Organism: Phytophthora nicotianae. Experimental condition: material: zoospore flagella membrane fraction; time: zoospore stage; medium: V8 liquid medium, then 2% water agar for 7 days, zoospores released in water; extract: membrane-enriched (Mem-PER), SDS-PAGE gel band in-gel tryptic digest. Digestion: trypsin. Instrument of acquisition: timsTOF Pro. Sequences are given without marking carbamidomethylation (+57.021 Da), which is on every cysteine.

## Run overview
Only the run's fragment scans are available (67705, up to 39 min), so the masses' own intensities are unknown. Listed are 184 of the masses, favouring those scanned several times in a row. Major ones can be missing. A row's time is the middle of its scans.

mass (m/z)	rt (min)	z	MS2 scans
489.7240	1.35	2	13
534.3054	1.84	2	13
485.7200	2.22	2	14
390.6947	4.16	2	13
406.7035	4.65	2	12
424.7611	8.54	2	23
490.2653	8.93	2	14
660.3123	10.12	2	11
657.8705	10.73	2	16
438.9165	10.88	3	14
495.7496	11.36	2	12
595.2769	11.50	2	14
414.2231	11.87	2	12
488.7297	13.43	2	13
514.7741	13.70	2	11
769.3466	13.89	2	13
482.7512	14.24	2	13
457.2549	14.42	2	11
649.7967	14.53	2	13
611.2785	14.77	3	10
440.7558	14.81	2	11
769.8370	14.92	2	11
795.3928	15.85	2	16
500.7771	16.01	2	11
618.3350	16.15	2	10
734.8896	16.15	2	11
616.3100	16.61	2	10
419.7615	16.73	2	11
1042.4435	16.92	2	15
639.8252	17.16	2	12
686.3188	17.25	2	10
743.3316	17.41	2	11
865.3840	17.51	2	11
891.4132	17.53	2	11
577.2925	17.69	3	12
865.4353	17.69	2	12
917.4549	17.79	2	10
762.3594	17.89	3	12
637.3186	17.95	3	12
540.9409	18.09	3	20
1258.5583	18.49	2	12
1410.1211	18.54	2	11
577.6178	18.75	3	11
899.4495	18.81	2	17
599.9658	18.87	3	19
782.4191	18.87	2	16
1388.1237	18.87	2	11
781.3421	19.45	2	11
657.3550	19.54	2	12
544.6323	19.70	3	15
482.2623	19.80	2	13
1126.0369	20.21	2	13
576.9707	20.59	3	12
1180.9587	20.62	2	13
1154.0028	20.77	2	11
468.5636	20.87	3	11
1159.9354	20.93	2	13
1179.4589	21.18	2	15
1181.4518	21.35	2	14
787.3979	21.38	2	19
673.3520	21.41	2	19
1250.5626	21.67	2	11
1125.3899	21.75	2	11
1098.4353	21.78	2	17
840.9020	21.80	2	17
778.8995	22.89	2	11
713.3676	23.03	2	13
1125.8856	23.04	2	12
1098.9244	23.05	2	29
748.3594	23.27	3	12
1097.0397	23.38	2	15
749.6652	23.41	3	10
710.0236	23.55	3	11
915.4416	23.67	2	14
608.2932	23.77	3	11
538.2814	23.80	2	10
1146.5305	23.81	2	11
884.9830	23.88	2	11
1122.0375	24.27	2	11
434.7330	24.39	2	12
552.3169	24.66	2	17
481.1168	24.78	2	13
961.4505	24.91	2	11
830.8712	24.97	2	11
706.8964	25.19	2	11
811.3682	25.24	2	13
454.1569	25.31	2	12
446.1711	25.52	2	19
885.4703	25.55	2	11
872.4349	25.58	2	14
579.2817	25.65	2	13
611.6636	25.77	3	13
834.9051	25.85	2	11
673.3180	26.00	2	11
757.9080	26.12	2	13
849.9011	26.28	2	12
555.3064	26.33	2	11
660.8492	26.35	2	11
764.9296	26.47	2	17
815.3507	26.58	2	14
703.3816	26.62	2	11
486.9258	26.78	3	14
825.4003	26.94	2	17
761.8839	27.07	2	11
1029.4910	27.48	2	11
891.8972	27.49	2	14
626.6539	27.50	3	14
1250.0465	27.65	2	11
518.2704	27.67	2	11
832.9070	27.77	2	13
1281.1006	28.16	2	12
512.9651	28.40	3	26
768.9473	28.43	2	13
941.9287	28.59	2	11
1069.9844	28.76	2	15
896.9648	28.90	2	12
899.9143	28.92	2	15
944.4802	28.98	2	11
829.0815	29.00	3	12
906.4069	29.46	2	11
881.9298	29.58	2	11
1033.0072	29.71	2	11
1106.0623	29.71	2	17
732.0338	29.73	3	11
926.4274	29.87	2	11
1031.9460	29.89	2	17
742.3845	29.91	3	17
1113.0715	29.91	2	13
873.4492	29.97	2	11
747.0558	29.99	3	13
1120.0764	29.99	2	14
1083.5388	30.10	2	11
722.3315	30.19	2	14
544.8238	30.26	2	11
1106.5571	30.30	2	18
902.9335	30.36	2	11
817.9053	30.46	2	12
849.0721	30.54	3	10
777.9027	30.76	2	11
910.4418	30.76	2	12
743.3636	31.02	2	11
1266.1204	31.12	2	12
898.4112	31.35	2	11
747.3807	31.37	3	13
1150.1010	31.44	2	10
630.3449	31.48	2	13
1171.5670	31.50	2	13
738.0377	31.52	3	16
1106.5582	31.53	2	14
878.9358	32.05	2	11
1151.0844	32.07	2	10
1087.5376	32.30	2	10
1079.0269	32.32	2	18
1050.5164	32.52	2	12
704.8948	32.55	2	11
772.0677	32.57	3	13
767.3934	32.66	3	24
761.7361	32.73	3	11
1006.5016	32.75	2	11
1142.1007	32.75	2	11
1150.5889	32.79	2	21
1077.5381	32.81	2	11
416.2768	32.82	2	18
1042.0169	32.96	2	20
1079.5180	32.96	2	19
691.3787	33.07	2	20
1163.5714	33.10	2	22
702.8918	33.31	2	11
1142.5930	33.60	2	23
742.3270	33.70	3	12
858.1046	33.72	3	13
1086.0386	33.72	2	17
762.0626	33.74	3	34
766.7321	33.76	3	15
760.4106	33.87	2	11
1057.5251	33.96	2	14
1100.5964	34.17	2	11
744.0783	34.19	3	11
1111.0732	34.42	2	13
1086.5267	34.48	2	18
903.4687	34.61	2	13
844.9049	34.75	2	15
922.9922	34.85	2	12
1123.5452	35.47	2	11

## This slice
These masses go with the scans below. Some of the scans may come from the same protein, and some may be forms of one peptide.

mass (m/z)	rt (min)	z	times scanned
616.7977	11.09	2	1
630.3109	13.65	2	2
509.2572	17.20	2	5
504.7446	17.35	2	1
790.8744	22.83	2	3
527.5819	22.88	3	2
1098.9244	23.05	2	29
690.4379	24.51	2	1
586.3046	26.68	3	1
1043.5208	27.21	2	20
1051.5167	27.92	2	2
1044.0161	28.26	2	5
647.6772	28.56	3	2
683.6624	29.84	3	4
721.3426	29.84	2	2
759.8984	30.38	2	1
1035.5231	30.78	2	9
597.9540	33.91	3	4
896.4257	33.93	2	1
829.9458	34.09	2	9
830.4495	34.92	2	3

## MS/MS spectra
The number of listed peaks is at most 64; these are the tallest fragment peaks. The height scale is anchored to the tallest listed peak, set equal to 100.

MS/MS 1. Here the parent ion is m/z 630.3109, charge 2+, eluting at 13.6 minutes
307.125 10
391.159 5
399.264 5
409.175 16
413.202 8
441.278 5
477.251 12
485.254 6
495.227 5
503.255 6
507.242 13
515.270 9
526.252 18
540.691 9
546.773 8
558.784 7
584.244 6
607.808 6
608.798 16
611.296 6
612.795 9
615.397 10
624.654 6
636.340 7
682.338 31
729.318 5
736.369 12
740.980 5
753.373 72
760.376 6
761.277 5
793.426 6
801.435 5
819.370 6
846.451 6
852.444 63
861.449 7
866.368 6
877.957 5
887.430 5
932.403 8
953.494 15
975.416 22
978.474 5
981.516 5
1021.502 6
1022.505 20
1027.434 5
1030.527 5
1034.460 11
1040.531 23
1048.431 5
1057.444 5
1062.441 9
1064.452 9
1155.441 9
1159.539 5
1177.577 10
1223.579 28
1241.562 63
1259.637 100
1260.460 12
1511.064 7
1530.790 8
Possible sequences:
1. THAAMVAAVTSSN (0.99)
Matched peaks:
m/z 307.13: y3
m/z 477.25: b10++
m/z 507.24: y5
m/z 611.30: b6
m/z 682.34: b7
m/z 753.37: b8
m/z 852.44: b9
m/z 953.49: b10
m/z 1021.50: y11
m/z 1022.51: b11-H2O
m/z 1040.53: b11

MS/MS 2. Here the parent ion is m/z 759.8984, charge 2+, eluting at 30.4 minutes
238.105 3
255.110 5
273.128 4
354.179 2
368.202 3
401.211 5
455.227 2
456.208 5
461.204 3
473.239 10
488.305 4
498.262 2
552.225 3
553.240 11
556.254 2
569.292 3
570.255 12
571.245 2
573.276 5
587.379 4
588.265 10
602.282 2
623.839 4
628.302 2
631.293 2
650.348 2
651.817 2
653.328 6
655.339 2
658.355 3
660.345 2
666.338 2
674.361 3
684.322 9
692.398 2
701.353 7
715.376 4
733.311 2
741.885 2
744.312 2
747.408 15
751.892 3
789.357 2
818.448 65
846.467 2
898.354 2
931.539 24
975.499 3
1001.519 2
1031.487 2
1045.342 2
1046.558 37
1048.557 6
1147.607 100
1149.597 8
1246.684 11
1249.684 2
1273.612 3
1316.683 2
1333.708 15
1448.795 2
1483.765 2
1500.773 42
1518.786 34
Possible sequences:
1. ANSVTDIACVELVK (0.99)
Matched peaks:
m/z 255.11: b3-H2O
m/z 354.18: b4-H2O
m/z 401.21: y7-NH3++
m/z 455.23: b5-H2O
m/z 456.21: b5-NH3
m/z 473.24: b5
m/z 488.31: y4
m/z 570.26: b6-H2O
m/z 571.25: b6-NH3
m/z 587.38: y5
m/z 588.27: b6
m/z 623.84: y11++
m/z 658.36: y12-H2O++
m/z 684.32: b7-NH3
m/z 701.35: b7
m/z 715.38: y13-H2O++
m/z 747.41: y6
m/z 818.45: y7
m/z 931.54: y8
m/z 1031.49: b10
m/z 1046.56: y9
m/z 1147.61: y10
m/z 1246.68: y11
m/z 1273.61: b12
m/z 1316.68: y12-NH3
m/z 1333.71: y12
m/z 1518.79: prec

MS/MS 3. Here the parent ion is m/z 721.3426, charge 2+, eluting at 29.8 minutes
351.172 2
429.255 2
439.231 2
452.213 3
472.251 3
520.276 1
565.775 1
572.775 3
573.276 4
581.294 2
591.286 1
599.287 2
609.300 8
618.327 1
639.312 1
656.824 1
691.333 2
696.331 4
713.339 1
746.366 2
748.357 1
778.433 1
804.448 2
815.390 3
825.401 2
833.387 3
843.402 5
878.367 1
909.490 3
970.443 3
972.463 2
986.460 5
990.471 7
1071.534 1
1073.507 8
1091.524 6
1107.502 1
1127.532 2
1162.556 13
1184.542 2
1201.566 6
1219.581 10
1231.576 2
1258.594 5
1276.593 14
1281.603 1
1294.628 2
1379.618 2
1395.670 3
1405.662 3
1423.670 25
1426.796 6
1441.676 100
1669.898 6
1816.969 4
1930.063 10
Possible sequences:
1. EKDVHSFFTAGGF (0.99)
Matched peaks:
m/z 351.17: y4
m/z 452.21: y5
m/z 572.78: b10-H2O++
m/z 573.28: b10-NH3++
m/z 591.29: b5-H2O
m/z 599.29: y6
m/z 609.30: b5
m/z 656.82: y12++
m/z 696.33: b6
m/z 825.40: b7-H2O
m/z 833.39: y8
m/z 843.40: b7
m/z 970.44: y9
m/z 972.46: b8-H2O
m/z 990.47: b8
m/z 1073.51: b9-H2O
m/z 1091.52: b9
m/z 1162.56: b10
m/z 1184.54: y11
m/z 1201.57: b11-H2O
m/z 1219.58: b11
m/z 1258.59: b12-H2O
m/z 1276.59: b12
m/z 1294.63: y12-H2O
m/z 1441.68: prec

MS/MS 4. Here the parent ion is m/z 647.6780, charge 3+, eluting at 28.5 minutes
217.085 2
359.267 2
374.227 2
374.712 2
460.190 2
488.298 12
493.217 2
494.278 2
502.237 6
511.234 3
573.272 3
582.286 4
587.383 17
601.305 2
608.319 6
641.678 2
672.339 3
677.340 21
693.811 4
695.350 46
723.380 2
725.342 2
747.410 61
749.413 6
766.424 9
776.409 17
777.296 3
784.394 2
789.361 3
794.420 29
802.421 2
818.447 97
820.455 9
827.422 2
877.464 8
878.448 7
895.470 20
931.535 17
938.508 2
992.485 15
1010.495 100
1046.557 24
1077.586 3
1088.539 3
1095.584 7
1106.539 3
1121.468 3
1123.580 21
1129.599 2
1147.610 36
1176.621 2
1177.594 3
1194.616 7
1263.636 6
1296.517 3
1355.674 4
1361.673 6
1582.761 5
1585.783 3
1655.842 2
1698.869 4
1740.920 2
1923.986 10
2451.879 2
Against scan 2, the neutral mass is about 422.23 Da heavier. Shared peaks include scan 2's y5, y6, y7, y8, y9 and y10. Moved by the same mass: scan 2's b5 to 895.47 (b9 here), b6 to 1010.50 (b10 here), b7 to 1123.58 (b11 here).
Possible sequences:
1. ALTHANSVTDIACVELVK (0.99)
Matched peaks:
m/z 217.09: int TD
m/z 359.27: y3
m/z 460.19: int DIAC
m/z 494.28: b5
m/z 502.24: int CVEL
m/z 587.38: y5
m/z 608.32: b6
m/z 641.68: prec-H2O+++
m/z 677.34: b7-H2O
m/z 695.35: b7
m/z 747.41: y6
m/z 766.42: a8
m/z 776.41: b8-H2O
m/z 794.42: b8
m/z 818.45: y7
m/z 877.46: b9-H2O
m/z 878.45: b9-NH3
m/z 895.47: b9
m/z 931.54: y8
m/z 992.49: b10-H2O
m/z 1010.50: b10
m/z 1046.56: y9
m/z 1095.58: a11
m/z 1123.58: b11
m/z 1129.60: y10-H2O
m/z 1147.61: y10
m/z 1177.59: b12-NH3
m/z 1194.62: b12
m/z 1582.76: b15
m/z 1655.84: y15

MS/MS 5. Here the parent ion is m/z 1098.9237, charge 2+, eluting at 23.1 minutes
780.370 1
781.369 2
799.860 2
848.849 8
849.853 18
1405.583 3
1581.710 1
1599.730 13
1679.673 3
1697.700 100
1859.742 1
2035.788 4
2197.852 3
Possible sequences: none found

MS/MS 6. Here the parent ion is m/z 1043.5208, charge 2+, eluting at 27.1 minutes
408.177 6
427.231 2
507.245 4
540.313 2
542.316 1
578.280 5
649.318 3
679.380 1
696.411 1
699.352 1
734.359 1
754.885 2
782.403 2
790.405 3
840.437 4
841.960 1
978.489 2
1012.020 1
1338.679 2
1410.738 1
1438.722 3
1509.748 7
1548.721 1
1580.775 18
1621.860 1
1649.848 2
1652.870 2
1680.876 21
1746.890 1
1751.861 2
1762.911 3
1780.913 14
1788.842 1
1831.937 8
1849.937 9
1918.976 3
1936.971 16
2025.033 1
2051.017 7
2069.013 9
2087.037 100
Possible sequences:
1. LNAQIGVDTHAAM[+15.9949]VAAVTSSN (0.90)
Matched peaks:
m/z 408.18: y4
m/z 427.23: b4
m/z 507.25: y5
m/z 540.31: b5
m/z 578.28: y6
m/z 649.32: y7
m/z 679.38: b7-NH3
m/z 696.41: b7
m/z 754.89: b15++
m/z 790.41: b16++
m/z 1338.68: b13
m/z 1762.91: b18-NH3
m/z 1849.94: b19-NH3
m/z 1936.97: b20-NH3

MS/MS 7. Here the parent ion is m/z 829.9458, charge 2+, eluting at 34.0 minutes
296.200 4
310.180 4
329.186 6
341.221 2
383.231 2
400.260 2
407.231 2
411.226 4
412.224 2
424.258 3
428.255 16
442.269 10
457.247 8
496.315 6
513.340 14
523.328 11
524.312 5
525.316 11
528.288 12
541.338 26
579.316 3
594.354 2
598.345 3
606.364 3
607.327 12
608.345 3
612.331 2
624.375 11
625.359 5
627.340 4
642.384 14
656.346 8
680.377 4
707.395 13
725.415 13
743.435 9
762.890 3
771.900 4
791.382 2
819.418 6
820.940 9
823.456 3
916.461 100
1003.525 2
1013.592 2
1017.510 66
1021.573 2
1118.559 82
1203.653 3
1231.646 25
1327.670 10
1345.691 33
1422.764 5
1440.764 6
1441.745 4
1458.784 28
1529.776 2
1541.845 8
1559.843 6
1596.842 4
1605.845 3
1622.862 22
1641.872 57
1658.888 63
Possible sequences:
1. VTLNLTTPYQAFYK (0.99)
Matched peaks:
m/z 296.20: b3-H2O
m/z 310.18: y2
m/z 329.19: int TLN
m/z 341.22: int LNL
m/z 400.26: a4
m/z 411.23: b4-NH3
m/z 428.26: b4
m/z 442.27: int TLNL
m/z 457.25: y3
m/z 513.34: a5
m/z 523.33: b5-H2O
m/z 524.31: b5-NH3
m/z 528.29: y4
m/z 541.34: b5
m/z 607.33: y10-H2O++
m/z 624.38: b6-H2O
m/z 625.36: b6-NH3
m/z 642.38: b6
m/z 656.35: y5
m/z 725.42: b7-H2O
m/z 743.44: b7
m/z 771.90: y13-NH3++
m/z 819.42: y6
m/z 820.94: prec-H2O++
m/z 823.46: b8-NH3
m/z 916.46: y7
m/z 1017.51: y8
m/z 1118.56: y9
m/z 1231.65: y10
m/z 1327.67: y11-H2O
m/z 1345.69: y11
m/z 1440.76: y12-H2O
m/z 1441.75: y12-NH3
m/z 1458.78: y12
m/z 1559.84: y13
m/z 1658.89: prec

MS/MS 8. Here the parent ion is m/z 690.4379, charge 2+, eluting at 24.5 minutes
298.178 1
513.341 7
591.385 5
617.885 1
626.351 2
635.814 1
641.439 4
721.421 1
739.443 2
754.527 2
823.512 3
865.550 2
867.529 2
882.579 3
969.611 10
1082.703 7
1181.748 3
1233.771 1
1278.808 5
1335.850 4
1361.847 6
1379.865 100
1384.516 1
Possible sequences:
1. TPVLSQLKPGVIK (0.99)
Matched peaks:
m/z 298.18: b3
m/z 513.34: y5
m/z 591.39: y11++
m/z 626.35: b6
m/z 641.44: y6
m/z 721.42: b7-H2O
m/z 739.44: b7
m/z 754.53: y7
m/z 865.55: y8-NH3
m/z 867.53: b8
m/z 882.58: y8
m/z 969.61: y9
m/z 1082.70: y10
m/z 1181.75: y11
m/z 1233.77: b12
m/z 1278.81: y12
m/z 1379.87: prec

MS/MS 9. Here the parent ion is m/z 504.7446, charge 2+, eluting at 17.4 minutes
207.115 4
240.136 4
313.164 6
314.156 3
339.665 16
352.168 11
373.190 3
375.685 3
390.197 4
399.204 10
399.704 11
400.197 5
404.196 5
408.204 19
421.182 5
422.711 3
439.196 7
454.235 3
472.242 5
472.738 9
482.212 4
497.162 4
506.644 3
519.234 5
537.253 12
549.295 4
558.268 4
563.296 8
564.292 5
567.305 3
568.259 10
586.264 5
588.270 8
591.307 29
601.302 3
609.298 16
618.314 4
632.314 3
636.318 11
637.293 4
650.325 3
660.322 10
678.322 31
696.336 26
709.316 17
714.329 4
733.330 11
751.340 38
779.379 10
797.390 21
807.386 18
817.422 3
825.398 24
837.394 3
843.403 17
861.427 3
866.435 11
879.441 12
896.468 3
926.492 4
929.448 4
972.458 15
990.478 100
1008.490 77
Compared with scan 3, the neutral mass is about 433.20 Da lighter. Shared peaks include that scan's b5, b6 and b7. Shifted by that mass: scan 3's y9 to 537.25 (y4 here), y11 to 751.34 (y6 here).
Possible sequences:
1. EKDVHSFF (0.99)
Matched peaks:
m/z 240.14: b2-H2O
m/z 339.67: b6-H2O++
m/z 439.20: int DVHS
m/z 454.24: b4-H2O
m/z 472.24: b4
m/z 519.23: y4-H2O
m/z 537.25: y4
m/z 609.30: b5
m/z 618.31: y5-H2O
m/z 636.32: y5
m/z 678.32: b6-H2O
m/z 696.34: b6
m/z 733.33: y6-H2O
m/z 751.34: y6
m/z 825.40: b7-H2O
m/z 843.40: b7
m/z 861.43: y7-H2O
m/z 879.44: y7
m/z 1008.49: prec

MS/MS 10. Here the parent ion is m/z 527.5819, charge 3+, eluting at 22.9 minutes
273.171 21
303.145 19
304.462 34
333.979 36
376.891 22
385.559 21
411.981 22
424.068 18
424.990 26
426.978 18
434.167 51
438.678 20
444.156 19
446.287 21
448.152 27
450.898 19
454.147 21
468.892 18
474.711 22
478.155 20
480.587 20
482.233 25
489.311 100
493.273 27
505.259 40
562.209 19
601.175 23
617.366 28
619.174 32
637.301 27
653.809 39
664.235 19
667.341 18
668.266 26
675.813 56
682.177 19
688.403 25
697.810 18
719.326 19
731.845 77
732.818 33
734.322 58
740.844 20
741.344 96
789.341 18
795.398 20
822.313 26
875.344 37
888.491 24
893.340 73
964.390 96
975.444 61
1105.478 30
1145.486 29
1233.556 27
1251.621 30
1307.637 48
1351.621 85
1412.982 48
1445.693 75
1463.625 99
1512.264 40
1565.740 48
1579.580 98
Possible sequences:
1. VEDIDPEAAQAGLTK, carrying an aluminium ion in place of three protons (+23.958 Da) at an undetermined site (0.90)
Matched peaks:
m/z 489.31: y5
m/z 493.27: y10++
m/z 617.37: y6
m/z 688.40: y7
m/z 741.34: y14++
m/z 822.31: b7
m/z 875.34: b8-H2O
m/z 888.49: y9
m/z 964.39: b9
m/z 1145.49: b11-H2O

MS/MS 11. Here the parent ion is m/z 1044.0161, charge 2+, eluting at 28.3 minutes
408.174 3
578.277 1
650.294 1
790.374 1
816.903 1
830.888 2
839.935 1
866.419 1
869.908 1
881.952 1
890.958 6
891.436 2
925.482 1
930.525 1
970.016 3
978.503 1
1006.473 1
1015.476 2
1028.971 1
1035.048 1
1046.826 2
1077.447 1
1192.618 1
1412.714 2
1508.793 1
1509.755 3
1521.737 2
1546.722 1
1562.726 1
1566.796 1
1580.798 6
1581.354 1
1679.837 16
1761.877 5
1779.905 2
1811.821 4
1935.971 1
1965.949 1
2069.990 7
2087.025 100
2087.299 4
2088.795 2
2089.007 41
Possible sequences:
1. LNAQ[+0.9840]IGVDTHAAM[+15.9949]VAAVTSSN (0.35)
2. LN[+0.9840]AQIGVDTHAAM[+15.9949]VAAVTSSN (0.35)
Matched peaks for the first candidate:
m/z 408.17: y4
m/z 578.28: y6
m/z 881.95: b18-H2O++
m/z 890.96: b18++
m/z 925.48: b19-H2O++
m/z 1192.62: b12
m/z 1509.76: b15
m/z 1546.72: y16
m/z 1580.80: b16
m/z 1679.84: b17
m/z 2087.03: prec

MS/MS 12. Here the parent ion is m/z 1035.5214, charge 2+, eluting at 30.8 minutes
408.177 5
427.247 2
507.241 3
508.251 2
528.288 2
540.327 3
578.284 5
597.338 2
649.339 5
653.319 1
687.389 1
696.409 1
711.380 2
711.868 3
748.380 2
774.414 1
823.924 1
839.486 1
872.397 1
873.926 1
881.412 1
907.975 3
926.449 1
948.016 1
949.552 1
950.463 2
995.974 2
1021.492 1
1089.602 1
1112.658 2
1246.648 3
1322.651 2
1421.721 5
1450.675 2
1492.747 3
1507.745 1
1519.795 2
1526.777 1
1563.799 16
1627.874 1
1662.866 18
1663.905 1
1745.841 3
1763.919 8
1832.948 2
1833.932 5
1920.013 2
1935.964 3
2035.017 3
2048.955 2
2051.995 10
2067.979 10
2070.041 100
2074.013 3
Against scan 6, this peptide measures about 16.00 Da lighter. Recurring here: that scan's b7, y4, y5 and y6. Moved by the same mass: scan 6's b13 to 1322.65.
Possible sequences:
1. LNAQIGVDTHAAMVAAVTSSN (0.99)
Matched peaks:
m/z 408.18: y4
m/z 507.24: y5
m/z 578.28: y6
m/z 597.34: b6
m/z 653.32: b13-NH3++
m/z 696.41: b7
m/z 748.38: y8
m/z 950.46: y10
m/z 1021.49: y11
m/z 1322.65: b13
m/z 1421.72: b14
m/z 1492.75: b15
m/z 1563.80: b16
m/z 1662.87: b17
m/z 1763.92: b18
m/z 1832.95: b19-H2O
m/z 1833.93: b19-NH3
m/z 2070.04: prec

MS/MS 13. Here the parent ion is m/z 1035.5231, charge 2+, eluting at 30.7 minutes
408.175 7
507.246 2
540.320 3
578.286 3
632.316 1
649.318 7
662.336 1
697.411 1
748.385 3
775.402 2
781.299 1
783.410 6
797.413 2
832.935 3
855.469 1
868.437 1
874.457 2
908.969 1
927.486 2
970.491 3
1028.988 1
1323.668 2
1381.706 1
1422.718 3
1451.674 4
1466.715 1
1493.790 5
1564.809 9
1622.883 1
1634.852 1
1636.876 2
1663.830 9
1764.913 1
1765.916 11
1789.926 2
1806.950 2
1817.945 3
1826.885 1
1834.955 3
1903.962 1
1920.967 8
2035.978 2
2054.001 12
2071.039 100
Same precursor as scan 12 and at about the same time. Shared peaks include that scan's y4, y5, y6 and y8.
Possible sequences:
1. LNAQIGVDTHAAMVAAVTSSN (0.90)
Matched peaks:
m/z 408.18: y4
m/z 507.25: y5
m/z 540.32: b5
m/z 578.29: y6
m/z 649.32: y7
m/z 748.39: y8
m/z 1920.97: b20-NH3

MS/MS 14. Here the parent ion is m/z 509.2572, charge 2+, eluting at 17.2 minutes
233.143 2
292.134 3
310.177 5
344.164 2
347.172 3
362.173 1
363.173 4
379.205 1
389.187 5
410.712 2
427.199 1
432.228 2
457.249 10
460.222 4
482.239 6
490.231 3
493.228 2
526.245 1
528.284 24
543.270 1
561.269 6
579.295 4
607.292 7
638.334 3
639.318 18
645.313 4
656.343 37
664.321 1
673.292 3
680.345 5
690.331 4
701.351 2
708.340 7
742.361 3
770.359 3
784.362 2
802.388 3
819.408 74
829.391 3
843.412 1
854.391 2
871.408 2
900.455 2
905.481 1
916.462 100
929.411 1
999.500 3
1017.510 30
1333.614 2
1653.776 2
Against scan 7, this peptide measures about 641.38 Da lighter. Recurring here: that scan's y2, y3, y4, y5, y6 and y7.
Possible sequences:
1. TPYQAFYK (0.99)
Matched peaks:
m/z 310.18: y2
m/z 344.16: b3-H2O
m/z 347.17: int QAF
m/z 362.17: b3
m/z 389.19: int PYQ
m/z 457.25: y3
m/z 460.22: int PYQA
m/z 490.23: b4
m/z 528.28: y4
m/z 561.27: b5
m/z 607.29: int PYQAF
m/z 639.32: y5-NH3
m/z 656.34: y5
m/z 680.35: a6
m/z 690.33: b6-H2O
m/z 708.34: b6
m/z 770.36: int PYQAFY
m/z 802.39: y6-NH3
m/z 819.41: y6
m/z 843.41: a7
m/z 871.41: b7
m/z 916.46: y7
m/z 1017.51: prec

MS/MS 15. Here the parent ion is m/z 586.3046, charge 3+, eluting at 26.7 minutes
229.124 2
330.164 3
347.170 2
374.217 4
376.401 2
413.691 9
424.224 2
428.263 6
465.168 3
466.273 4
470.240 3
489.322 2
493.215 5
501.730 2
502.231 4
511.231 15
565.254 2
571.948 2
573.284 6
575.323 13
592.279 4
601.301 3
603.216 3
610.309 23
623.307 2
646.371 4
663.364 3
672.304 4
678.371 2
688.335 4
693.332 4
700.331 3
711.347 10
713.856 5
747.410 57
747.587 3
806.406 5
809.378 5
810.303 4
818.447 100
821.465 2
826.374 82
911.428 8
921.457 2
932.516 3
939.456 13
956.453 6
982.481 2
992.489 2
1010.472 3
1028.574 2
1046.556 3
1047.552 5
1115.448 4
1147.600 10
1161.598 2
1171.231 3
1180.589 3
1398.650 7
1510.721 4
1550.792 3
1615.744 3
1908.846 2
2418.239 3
Relative to scan 4, the neutral mass is about 184.12 Da lighter. The peaks in common include scan 4's y6, y7, y9 and y10. Moved by the same mass: scan 4's b7 to 511.23 (b5 here), b8 to 610.31 (b6 here), b9 to 711.35 (b7 here), b10 to 826.37 (b8 here), b11 to 939.46 (b9 here).
Possible sequences:
1. THANSVTDIACVELVK (0.90)
Matched peaks:
m/z 347.17: b7-H2O++
m/z 413.69: b8++
m/z 466.27: y8++
m/z 470.24: b9++
m/z 493.22: b5-H2O
m/z 511.23: b5
m/z 592.28: b6-H2O
m/z 610.31: b6
m/z 693.33: b7-H2O
m/z 711.35: b7
m/z 747.41: y6
m/z 818.45: y7
m/z 826.37: b8
m/z 921.46: b9-H2O
m/z 939.46: b9
m/z 992.49: b10-H2O
m/z 1046.56: y9
m/z 1147.60: y10
m/z 1398.65: b13

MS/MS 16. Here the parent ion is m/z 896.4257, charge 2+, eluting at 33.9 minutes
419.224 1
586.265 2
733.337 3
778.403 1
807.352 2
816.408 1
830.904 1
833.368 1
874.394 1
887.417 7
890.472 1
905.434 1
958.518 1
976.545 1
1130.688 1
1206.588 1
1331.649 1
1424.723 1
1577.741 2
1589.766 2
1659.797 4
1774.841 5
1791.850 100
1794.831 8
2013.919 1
Possible sequences:
1. DVHSFFTAGGFALTHAN (0.85)
Matched peaks:
m/z 586.27: b5
m/z 733.34: b6
m/z 887.42: prec-H2O++
m/z 1206.59: y12
m/z 1577.74: y15
m/z 1659.80: b16
m/z 1791.85: prec

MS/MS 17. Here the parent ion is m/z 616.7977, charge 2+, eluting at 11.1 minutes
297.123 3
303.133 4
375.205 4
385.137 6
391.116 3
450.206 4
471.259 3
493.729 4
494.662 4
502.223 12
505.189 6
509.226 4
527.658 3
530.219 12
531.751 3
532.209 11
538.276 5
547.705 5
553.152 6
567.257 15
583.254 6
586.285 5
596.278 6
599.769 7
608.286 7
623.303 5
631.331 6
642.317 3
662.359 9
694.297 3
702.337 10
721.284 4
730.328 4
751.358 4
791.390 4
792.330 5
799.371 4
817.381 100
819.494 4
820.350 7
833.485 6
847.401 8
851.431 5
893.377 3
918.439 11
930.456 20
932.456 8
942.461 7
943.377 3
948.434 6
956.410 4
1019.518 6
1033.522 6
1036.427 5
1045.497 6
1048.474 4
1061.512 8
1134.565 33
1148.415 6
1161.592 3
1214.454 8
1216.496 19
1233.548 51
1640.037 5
Possible sequences: unassigned

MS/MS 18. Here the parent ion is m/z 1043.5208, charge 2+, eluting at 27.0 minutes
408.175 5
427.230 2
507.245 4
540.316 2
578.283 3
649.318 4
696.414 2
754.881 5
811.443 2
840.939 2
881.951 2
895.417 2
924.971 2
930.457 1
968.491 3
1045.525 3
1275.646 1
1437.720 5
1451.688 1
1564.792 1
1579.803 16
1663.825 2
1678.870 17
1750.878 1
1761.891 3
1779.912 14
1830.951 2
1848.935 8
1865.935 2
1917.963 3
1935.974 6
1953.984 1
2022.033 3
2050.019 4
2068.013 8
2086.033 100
Same precursor as scan 6 and at about the same time. The peaks in common include that scan's b4, b5, b7, b15++, y4, y5, y6 and y7.
Possible sequences:
1. LNAQIGVDTHAAM[+15.9949]VAAVTSSN (0.99)
Matched peaks:
m/z 408.18: y4
m/z 427.23: b4
m/z 507.25: y5
m/z 540.32: b5
m/z 578.28: y6
m/z 649.32: y7
m/z 696.41: b7
m/z 754.88: b15++
m/z 811.44: b8
m/z 881.95: b18-NH3++
m/z 895.42: y9
m/z 924.97: b19-H2O++
m/z 968.49: b20-H2O++
m/z 1437.72: b14
m/z 1579.80: b16
m/z 1678.87: b17
m/z 1761.89: b18-H2O
m/z 1779.91: b18
m/z 1848.94: b19-H2O
m/z 1935.97: b20-H2O
m/z 1953.98: b20
m/z 2086.03: prec

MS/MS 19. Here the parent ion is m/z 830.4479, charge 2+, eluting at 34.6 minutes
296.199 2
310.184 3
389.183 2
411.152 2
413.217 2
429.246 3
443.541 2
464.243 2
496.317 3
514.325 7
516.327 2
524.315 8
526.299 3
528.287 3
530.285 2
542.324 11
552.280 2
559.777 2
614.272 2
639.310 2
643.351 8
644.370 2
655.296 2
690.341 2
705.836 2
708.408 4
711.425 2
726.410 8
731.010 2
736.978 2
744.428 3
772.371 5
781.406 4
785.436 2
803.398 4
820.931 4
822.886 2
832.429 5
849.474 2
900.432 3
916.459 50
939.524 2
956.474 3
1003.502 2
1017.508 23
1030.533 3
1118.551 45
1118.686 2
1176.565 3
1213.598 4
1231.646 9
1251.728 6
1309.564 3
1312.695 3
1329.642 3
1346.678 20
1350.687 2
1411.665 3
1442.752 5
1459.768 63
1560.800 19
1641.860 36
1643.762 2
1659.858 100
Against scan 7, this peptide measures about 1.00 Da heavier. The peaks in common include scan 7's y2, y4, y7, y8, y9 and y10. Shifted by that mass: that scan's b7 to 744.43, y11 to 1346.68, y12 to 1459.77.
Possible sequences:
1. VTLN[+0.9840]LTTPYQAFYK (0.90)
Matched peaks:
m/z 296.20: b3-H2O
m/z 310.18: y2
m/z 389.18: int PYQ
m/z 514.33: a5
m/z 524.32: b5-H2O
m/z 528.29: y4
m/z 542.32: b5
m/z 559.78: y9++
m/z 639.31: y5-NH3
m/z 726.41: b7-H2O
m/z 744.43: b7
m/z 916.46: y7
m/z 1017.51: y8
m/z 1118.55: y9
m/z 1231.65: y10
m/z 1329.64: y11-NH3
m/z 1346.68: y11
m/z 1350.69: b12
m/z 1442.75: y12-NH3
m/z 1459.77: y12
m/z 1560.80: y13

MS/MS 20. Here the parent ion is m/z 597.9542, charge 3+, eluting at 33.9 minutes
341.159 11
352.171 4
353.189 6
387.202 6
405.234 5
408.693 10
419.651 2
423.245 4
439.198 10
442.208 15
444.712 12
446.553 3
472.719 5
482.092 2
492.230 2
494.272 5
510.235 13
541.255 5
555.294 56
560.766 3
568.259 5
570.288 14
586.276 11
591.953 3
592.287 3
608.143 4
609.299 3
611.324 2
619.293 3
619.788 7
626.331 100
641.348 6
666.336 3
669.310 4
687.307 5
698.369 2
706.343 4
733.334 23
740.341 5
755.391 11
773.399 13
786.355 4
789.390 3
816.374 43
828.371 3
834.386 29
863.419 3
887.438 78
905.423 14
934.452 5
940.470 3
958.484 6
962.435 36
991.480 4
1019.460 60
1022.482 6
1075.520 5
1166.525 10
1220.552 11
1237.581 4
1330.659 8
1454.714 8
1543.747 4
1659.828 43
The same neutral mass as scan 16, at another charge and at about the same time. Shared peaks include scan 16's b5, b6 and b16.
Possible sequences:
1. DVHSFFTAGGFALTHAN (0.99)
Matched peaks:
m/z 341.16: y3
m/z 352.17: b3
m/z 387.20: y7++
m/z 408.69: b7-H2O++
m/z 439.20: b4
m/z 442.21: y4
m/z 472.72: b9-H2O++
m/z 510.24: b10++
m/z 555.29: y5
m/z 568.26: b5-H2O
m/z 586.28: b5
m/z 591.95: prec-H2O+++
m/z 592.29: prec-NH3+++
m/z 609.30: y6-NH3
m/z 619.29: b12++
m/z 626.33: y6
m/z 733.33: b6
m/z 755.39: y7-H2O
m/z 773.40: y7
m/z 789.39: y15++
m/z 816.37: b7-H2O
m/z 834.39: b7
m/z 887.44: y9
m/z 905.42: b8
m/z 934.45: a9
m/z 940.47: y10-H2O
m/z 958.48: y10
m/z 962.44: b9
m/z 1019.46: b10
m/z 1166.53: b11
m/z 1237.58: b12
m/z 1659.83: b16

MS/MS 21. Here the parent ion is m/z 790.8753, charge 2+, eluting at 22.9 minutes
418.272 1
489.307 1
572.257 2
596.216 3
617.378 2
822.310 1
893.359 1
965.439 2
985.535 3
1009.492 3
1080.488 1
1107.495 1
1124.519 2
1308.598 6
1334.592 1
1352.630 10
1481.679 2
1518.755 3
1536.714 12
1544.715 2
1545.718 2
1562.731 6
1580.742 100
Possible sequences:
1. VEDIDPEAAQAGLTK plus an aluminium ion in place of three protons (+23.958 Da), site not determined (0.90)
Matched peaks:
m/z 418.27: y4
m/z 489.31: y5
m/z 596.22: b5
m/z 822.31: b7
m/z 893.36: b8
m/z 985.54: y10
m/z 1107.50: y11-NH3
m/z 1124.52: y11
m/z 1352.63: y13
m/z 1481.68: y14
m/z 1580.74: prec

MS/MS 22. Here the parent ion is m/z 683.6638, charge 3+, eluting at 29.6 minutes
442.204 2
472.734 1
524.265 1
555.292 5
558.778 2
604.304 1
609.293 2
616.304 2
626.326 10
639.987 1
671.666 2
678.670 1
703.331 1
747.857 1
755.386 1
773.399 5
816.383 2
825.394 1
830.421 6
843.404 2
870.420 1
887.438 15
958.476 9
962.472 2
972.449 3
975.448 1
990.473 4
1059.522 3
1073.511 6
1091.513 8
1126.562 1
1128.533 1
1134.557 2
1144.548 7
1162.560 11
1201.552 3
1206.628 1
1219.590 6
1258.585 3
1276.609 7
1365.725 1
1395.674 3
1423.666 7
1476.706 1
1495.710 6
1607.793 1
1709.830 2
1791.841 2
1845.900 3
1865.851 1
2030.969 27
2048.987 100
Compared with scan 20, this peptide measures about 257.13 Da heavier. Recurring here: scan 20's y4, y5, y6, y7, y9 and y10. Moved by the same mass: scan 20's b3 to 609.29 (b5 here), b5 to 843.40 (b7 here), b6 to 990.47 (b8 here), b7 to 1091.51 (b9 here), b8 to 1162.56 (b10 here).
Possible sequences:
1. EKDVHSFFTAGGFALTHAN (0.99)
Matched peaks:
m/z 442.20: y4
m/z 555.29: y5
m/z 609.29: b5
m/z 626.33: y6
m/z 703.33: b13-H2O++
m/z 747.86: b14++
m/z 755.39: y7-H2O
m/z 773.40: y7
m/z 825.39: b7-H2O
m/z 830.42: y8
m/z 843.40: b7
m/z 870.42: y9-NH3
m/z 887.44: y9
m/z 958.48: y10
m/z 962.47: a8
m/z 972.45: b8-H2O
m/z 990.47: b8
m/z 1059.52: y11
m/z 1073.51: b9-H2O
m/z 1091.51: b9
m/z 1134.56: a10
m/z 1144.55: b10-H2O
m/z 1162.56: b10
m/z 1201.55: b11-H2O
m/z 1219.59: b11
m/z 1258.59: b12-H2O
m/z 1276.61: b12
m/z 1395.67: a13
m/z 1423.67: b13
m/z 1476.71: b14-H2O
m/z 1607.79: b15
m/z 1791.84: y17
m/z 1845.90: b17
m/z 2048.99: prec

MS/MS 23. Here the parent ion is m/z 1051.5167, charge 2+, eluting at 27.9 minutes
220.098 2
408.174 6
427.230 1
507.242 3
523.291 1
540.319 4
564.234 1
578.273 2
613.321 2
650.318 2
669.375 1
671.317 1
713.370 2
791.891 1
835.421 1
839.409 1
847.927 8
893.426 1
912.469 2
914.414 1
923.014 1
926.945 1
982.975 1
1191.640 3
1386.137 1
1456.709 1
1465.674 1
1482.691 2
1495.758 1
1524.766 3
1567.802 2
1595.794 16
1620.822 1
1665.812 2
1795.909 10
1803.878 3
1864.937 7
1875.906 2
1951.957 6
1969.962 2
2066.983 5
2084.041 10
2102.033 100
Possible sequences:
1. LNAQIGVDTHAAM[+31.9898]VAAVTSSN (0.35)
Matched peaks:
m/z 408.17: y4
m/z 427.23: b4
m/z 507.24: y5
m/z 523.29: b5-NH3
m/z 540.32: b5
m/z 578.27: y6
m/z 839.41: b17-NH3++
m/z 847.93: b17++
m/z 893.43: y18-H2O++
m/z 912.47: b9
m/z 1524.77: b15
m/z 1567.80: a16
m/z 1595.79: b16
m/z 1795.91: b18
m/z 1803.88: y18
m/z 1864.94: b19-H2O
m/z 1951.96: b20-H2O
m/z 1969.96: b20
m/z 2102.03: prec

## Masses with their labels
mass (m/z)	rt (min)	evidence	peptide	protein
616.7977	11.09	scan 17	unknown	-
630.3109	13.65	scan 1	THAAMVAAVTSSN	a variant or close relative of Flavohemoprotein (A0A0W8DFR4)
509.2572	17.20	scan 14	TPYQAFYK	Flavohemoprotein (A0A0W8DFR4)
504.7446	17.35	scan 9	EKDVHSFF	Flavohemoprotein (A0A0W8DFR4)
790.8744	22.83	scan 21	VEDIDPEAAQAGLTK with an aluminium ion in place of three protons (+23.958 Da) (unlocalised)	Flavohemoprotein (A0A0W8DFR4)
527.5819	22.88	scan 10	VEDIDPEAAQAGLTK and an aluminium ion in place of three protons (+23.958 Da), position not fixed by the fragments	Flavohemoprotein (A0A0W8DFR4)
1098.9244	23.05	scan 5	unknown	-
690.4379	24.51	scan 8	TPVLSQLKPGVIK	Flavohemoprotein (A0A0W8DFR4)
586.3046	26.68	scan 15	THANSVTDIACVELVK	Flavohemoprotein (A0A0W8DFR4)
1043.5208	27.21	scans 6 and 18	LNAQIGVDTHAAM[+15.9949]VAAVTSSN	a variant or close relative of Flavohemoprotein (A0A0W8DFR4)
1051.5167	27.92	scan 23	LNAQIGVDTHAAM[+31.9898]VAAVTSSN (only a guess)	a variant or close relative of Flavohemoprotein (A0A0W8DFR4), if the peptide is right
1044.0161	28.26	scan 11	LNAQ[+0.9840]IGVDTHAAM[+15.9949]VAAVTSSN (only a guess)	a variant or close relative of Flavohemoprotein (A0A0W8DFR4), if the peptide is right
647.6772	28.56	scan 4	ALTHANSVTDIACVELVK	Flavohemoprotein (A0A0W8DFR4)
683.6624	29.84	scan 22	EKDVHSFFTAGGFALTHAN	Flavohemoprotein (A0A0W8DFR4)
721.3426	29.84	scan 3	EKDVHSFFTAGGF	Flavohemoprotein (A0A0W8DFR4)
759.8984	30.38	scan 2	ANSVTDIACVELVK	Flavohemoprotein (A0A0W8DFR4)
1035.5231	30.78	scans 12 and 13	LNAQIGVDTHAAMVAAVTSSN	a variant or close relative of Flavohemoprotein (A0A0W8DFR4)
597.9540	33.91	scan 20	DVHSFFTAGGFALTHAN	Flavohemoprotein (A0A0W8DFR4)
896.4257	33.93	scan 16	DVHSFFTAGGFALTHAN	Flavohemoprotein (A0A0W8DFR4)
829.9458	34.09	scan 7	VTLNLTTPYQAFYK	Flavohemoprotein (A0A0W8DFR4)
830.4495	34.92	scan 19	VTLN[+0.9840]LTTPYQAFYK	Flavohemoprotein (A0A0W8DFR4)

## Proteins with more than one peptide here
- Scans 1, 2, 3, 4, 6, 7, 8, 9, 10, 12, 13, 14, 15, 16, 18, 19, 20, 21 and 22: 13 peptides of Flavohemoprotein (AM588_10007894, A0A0W8DFR4) or of its close relatives. Scans 11 and 23 may belong here too.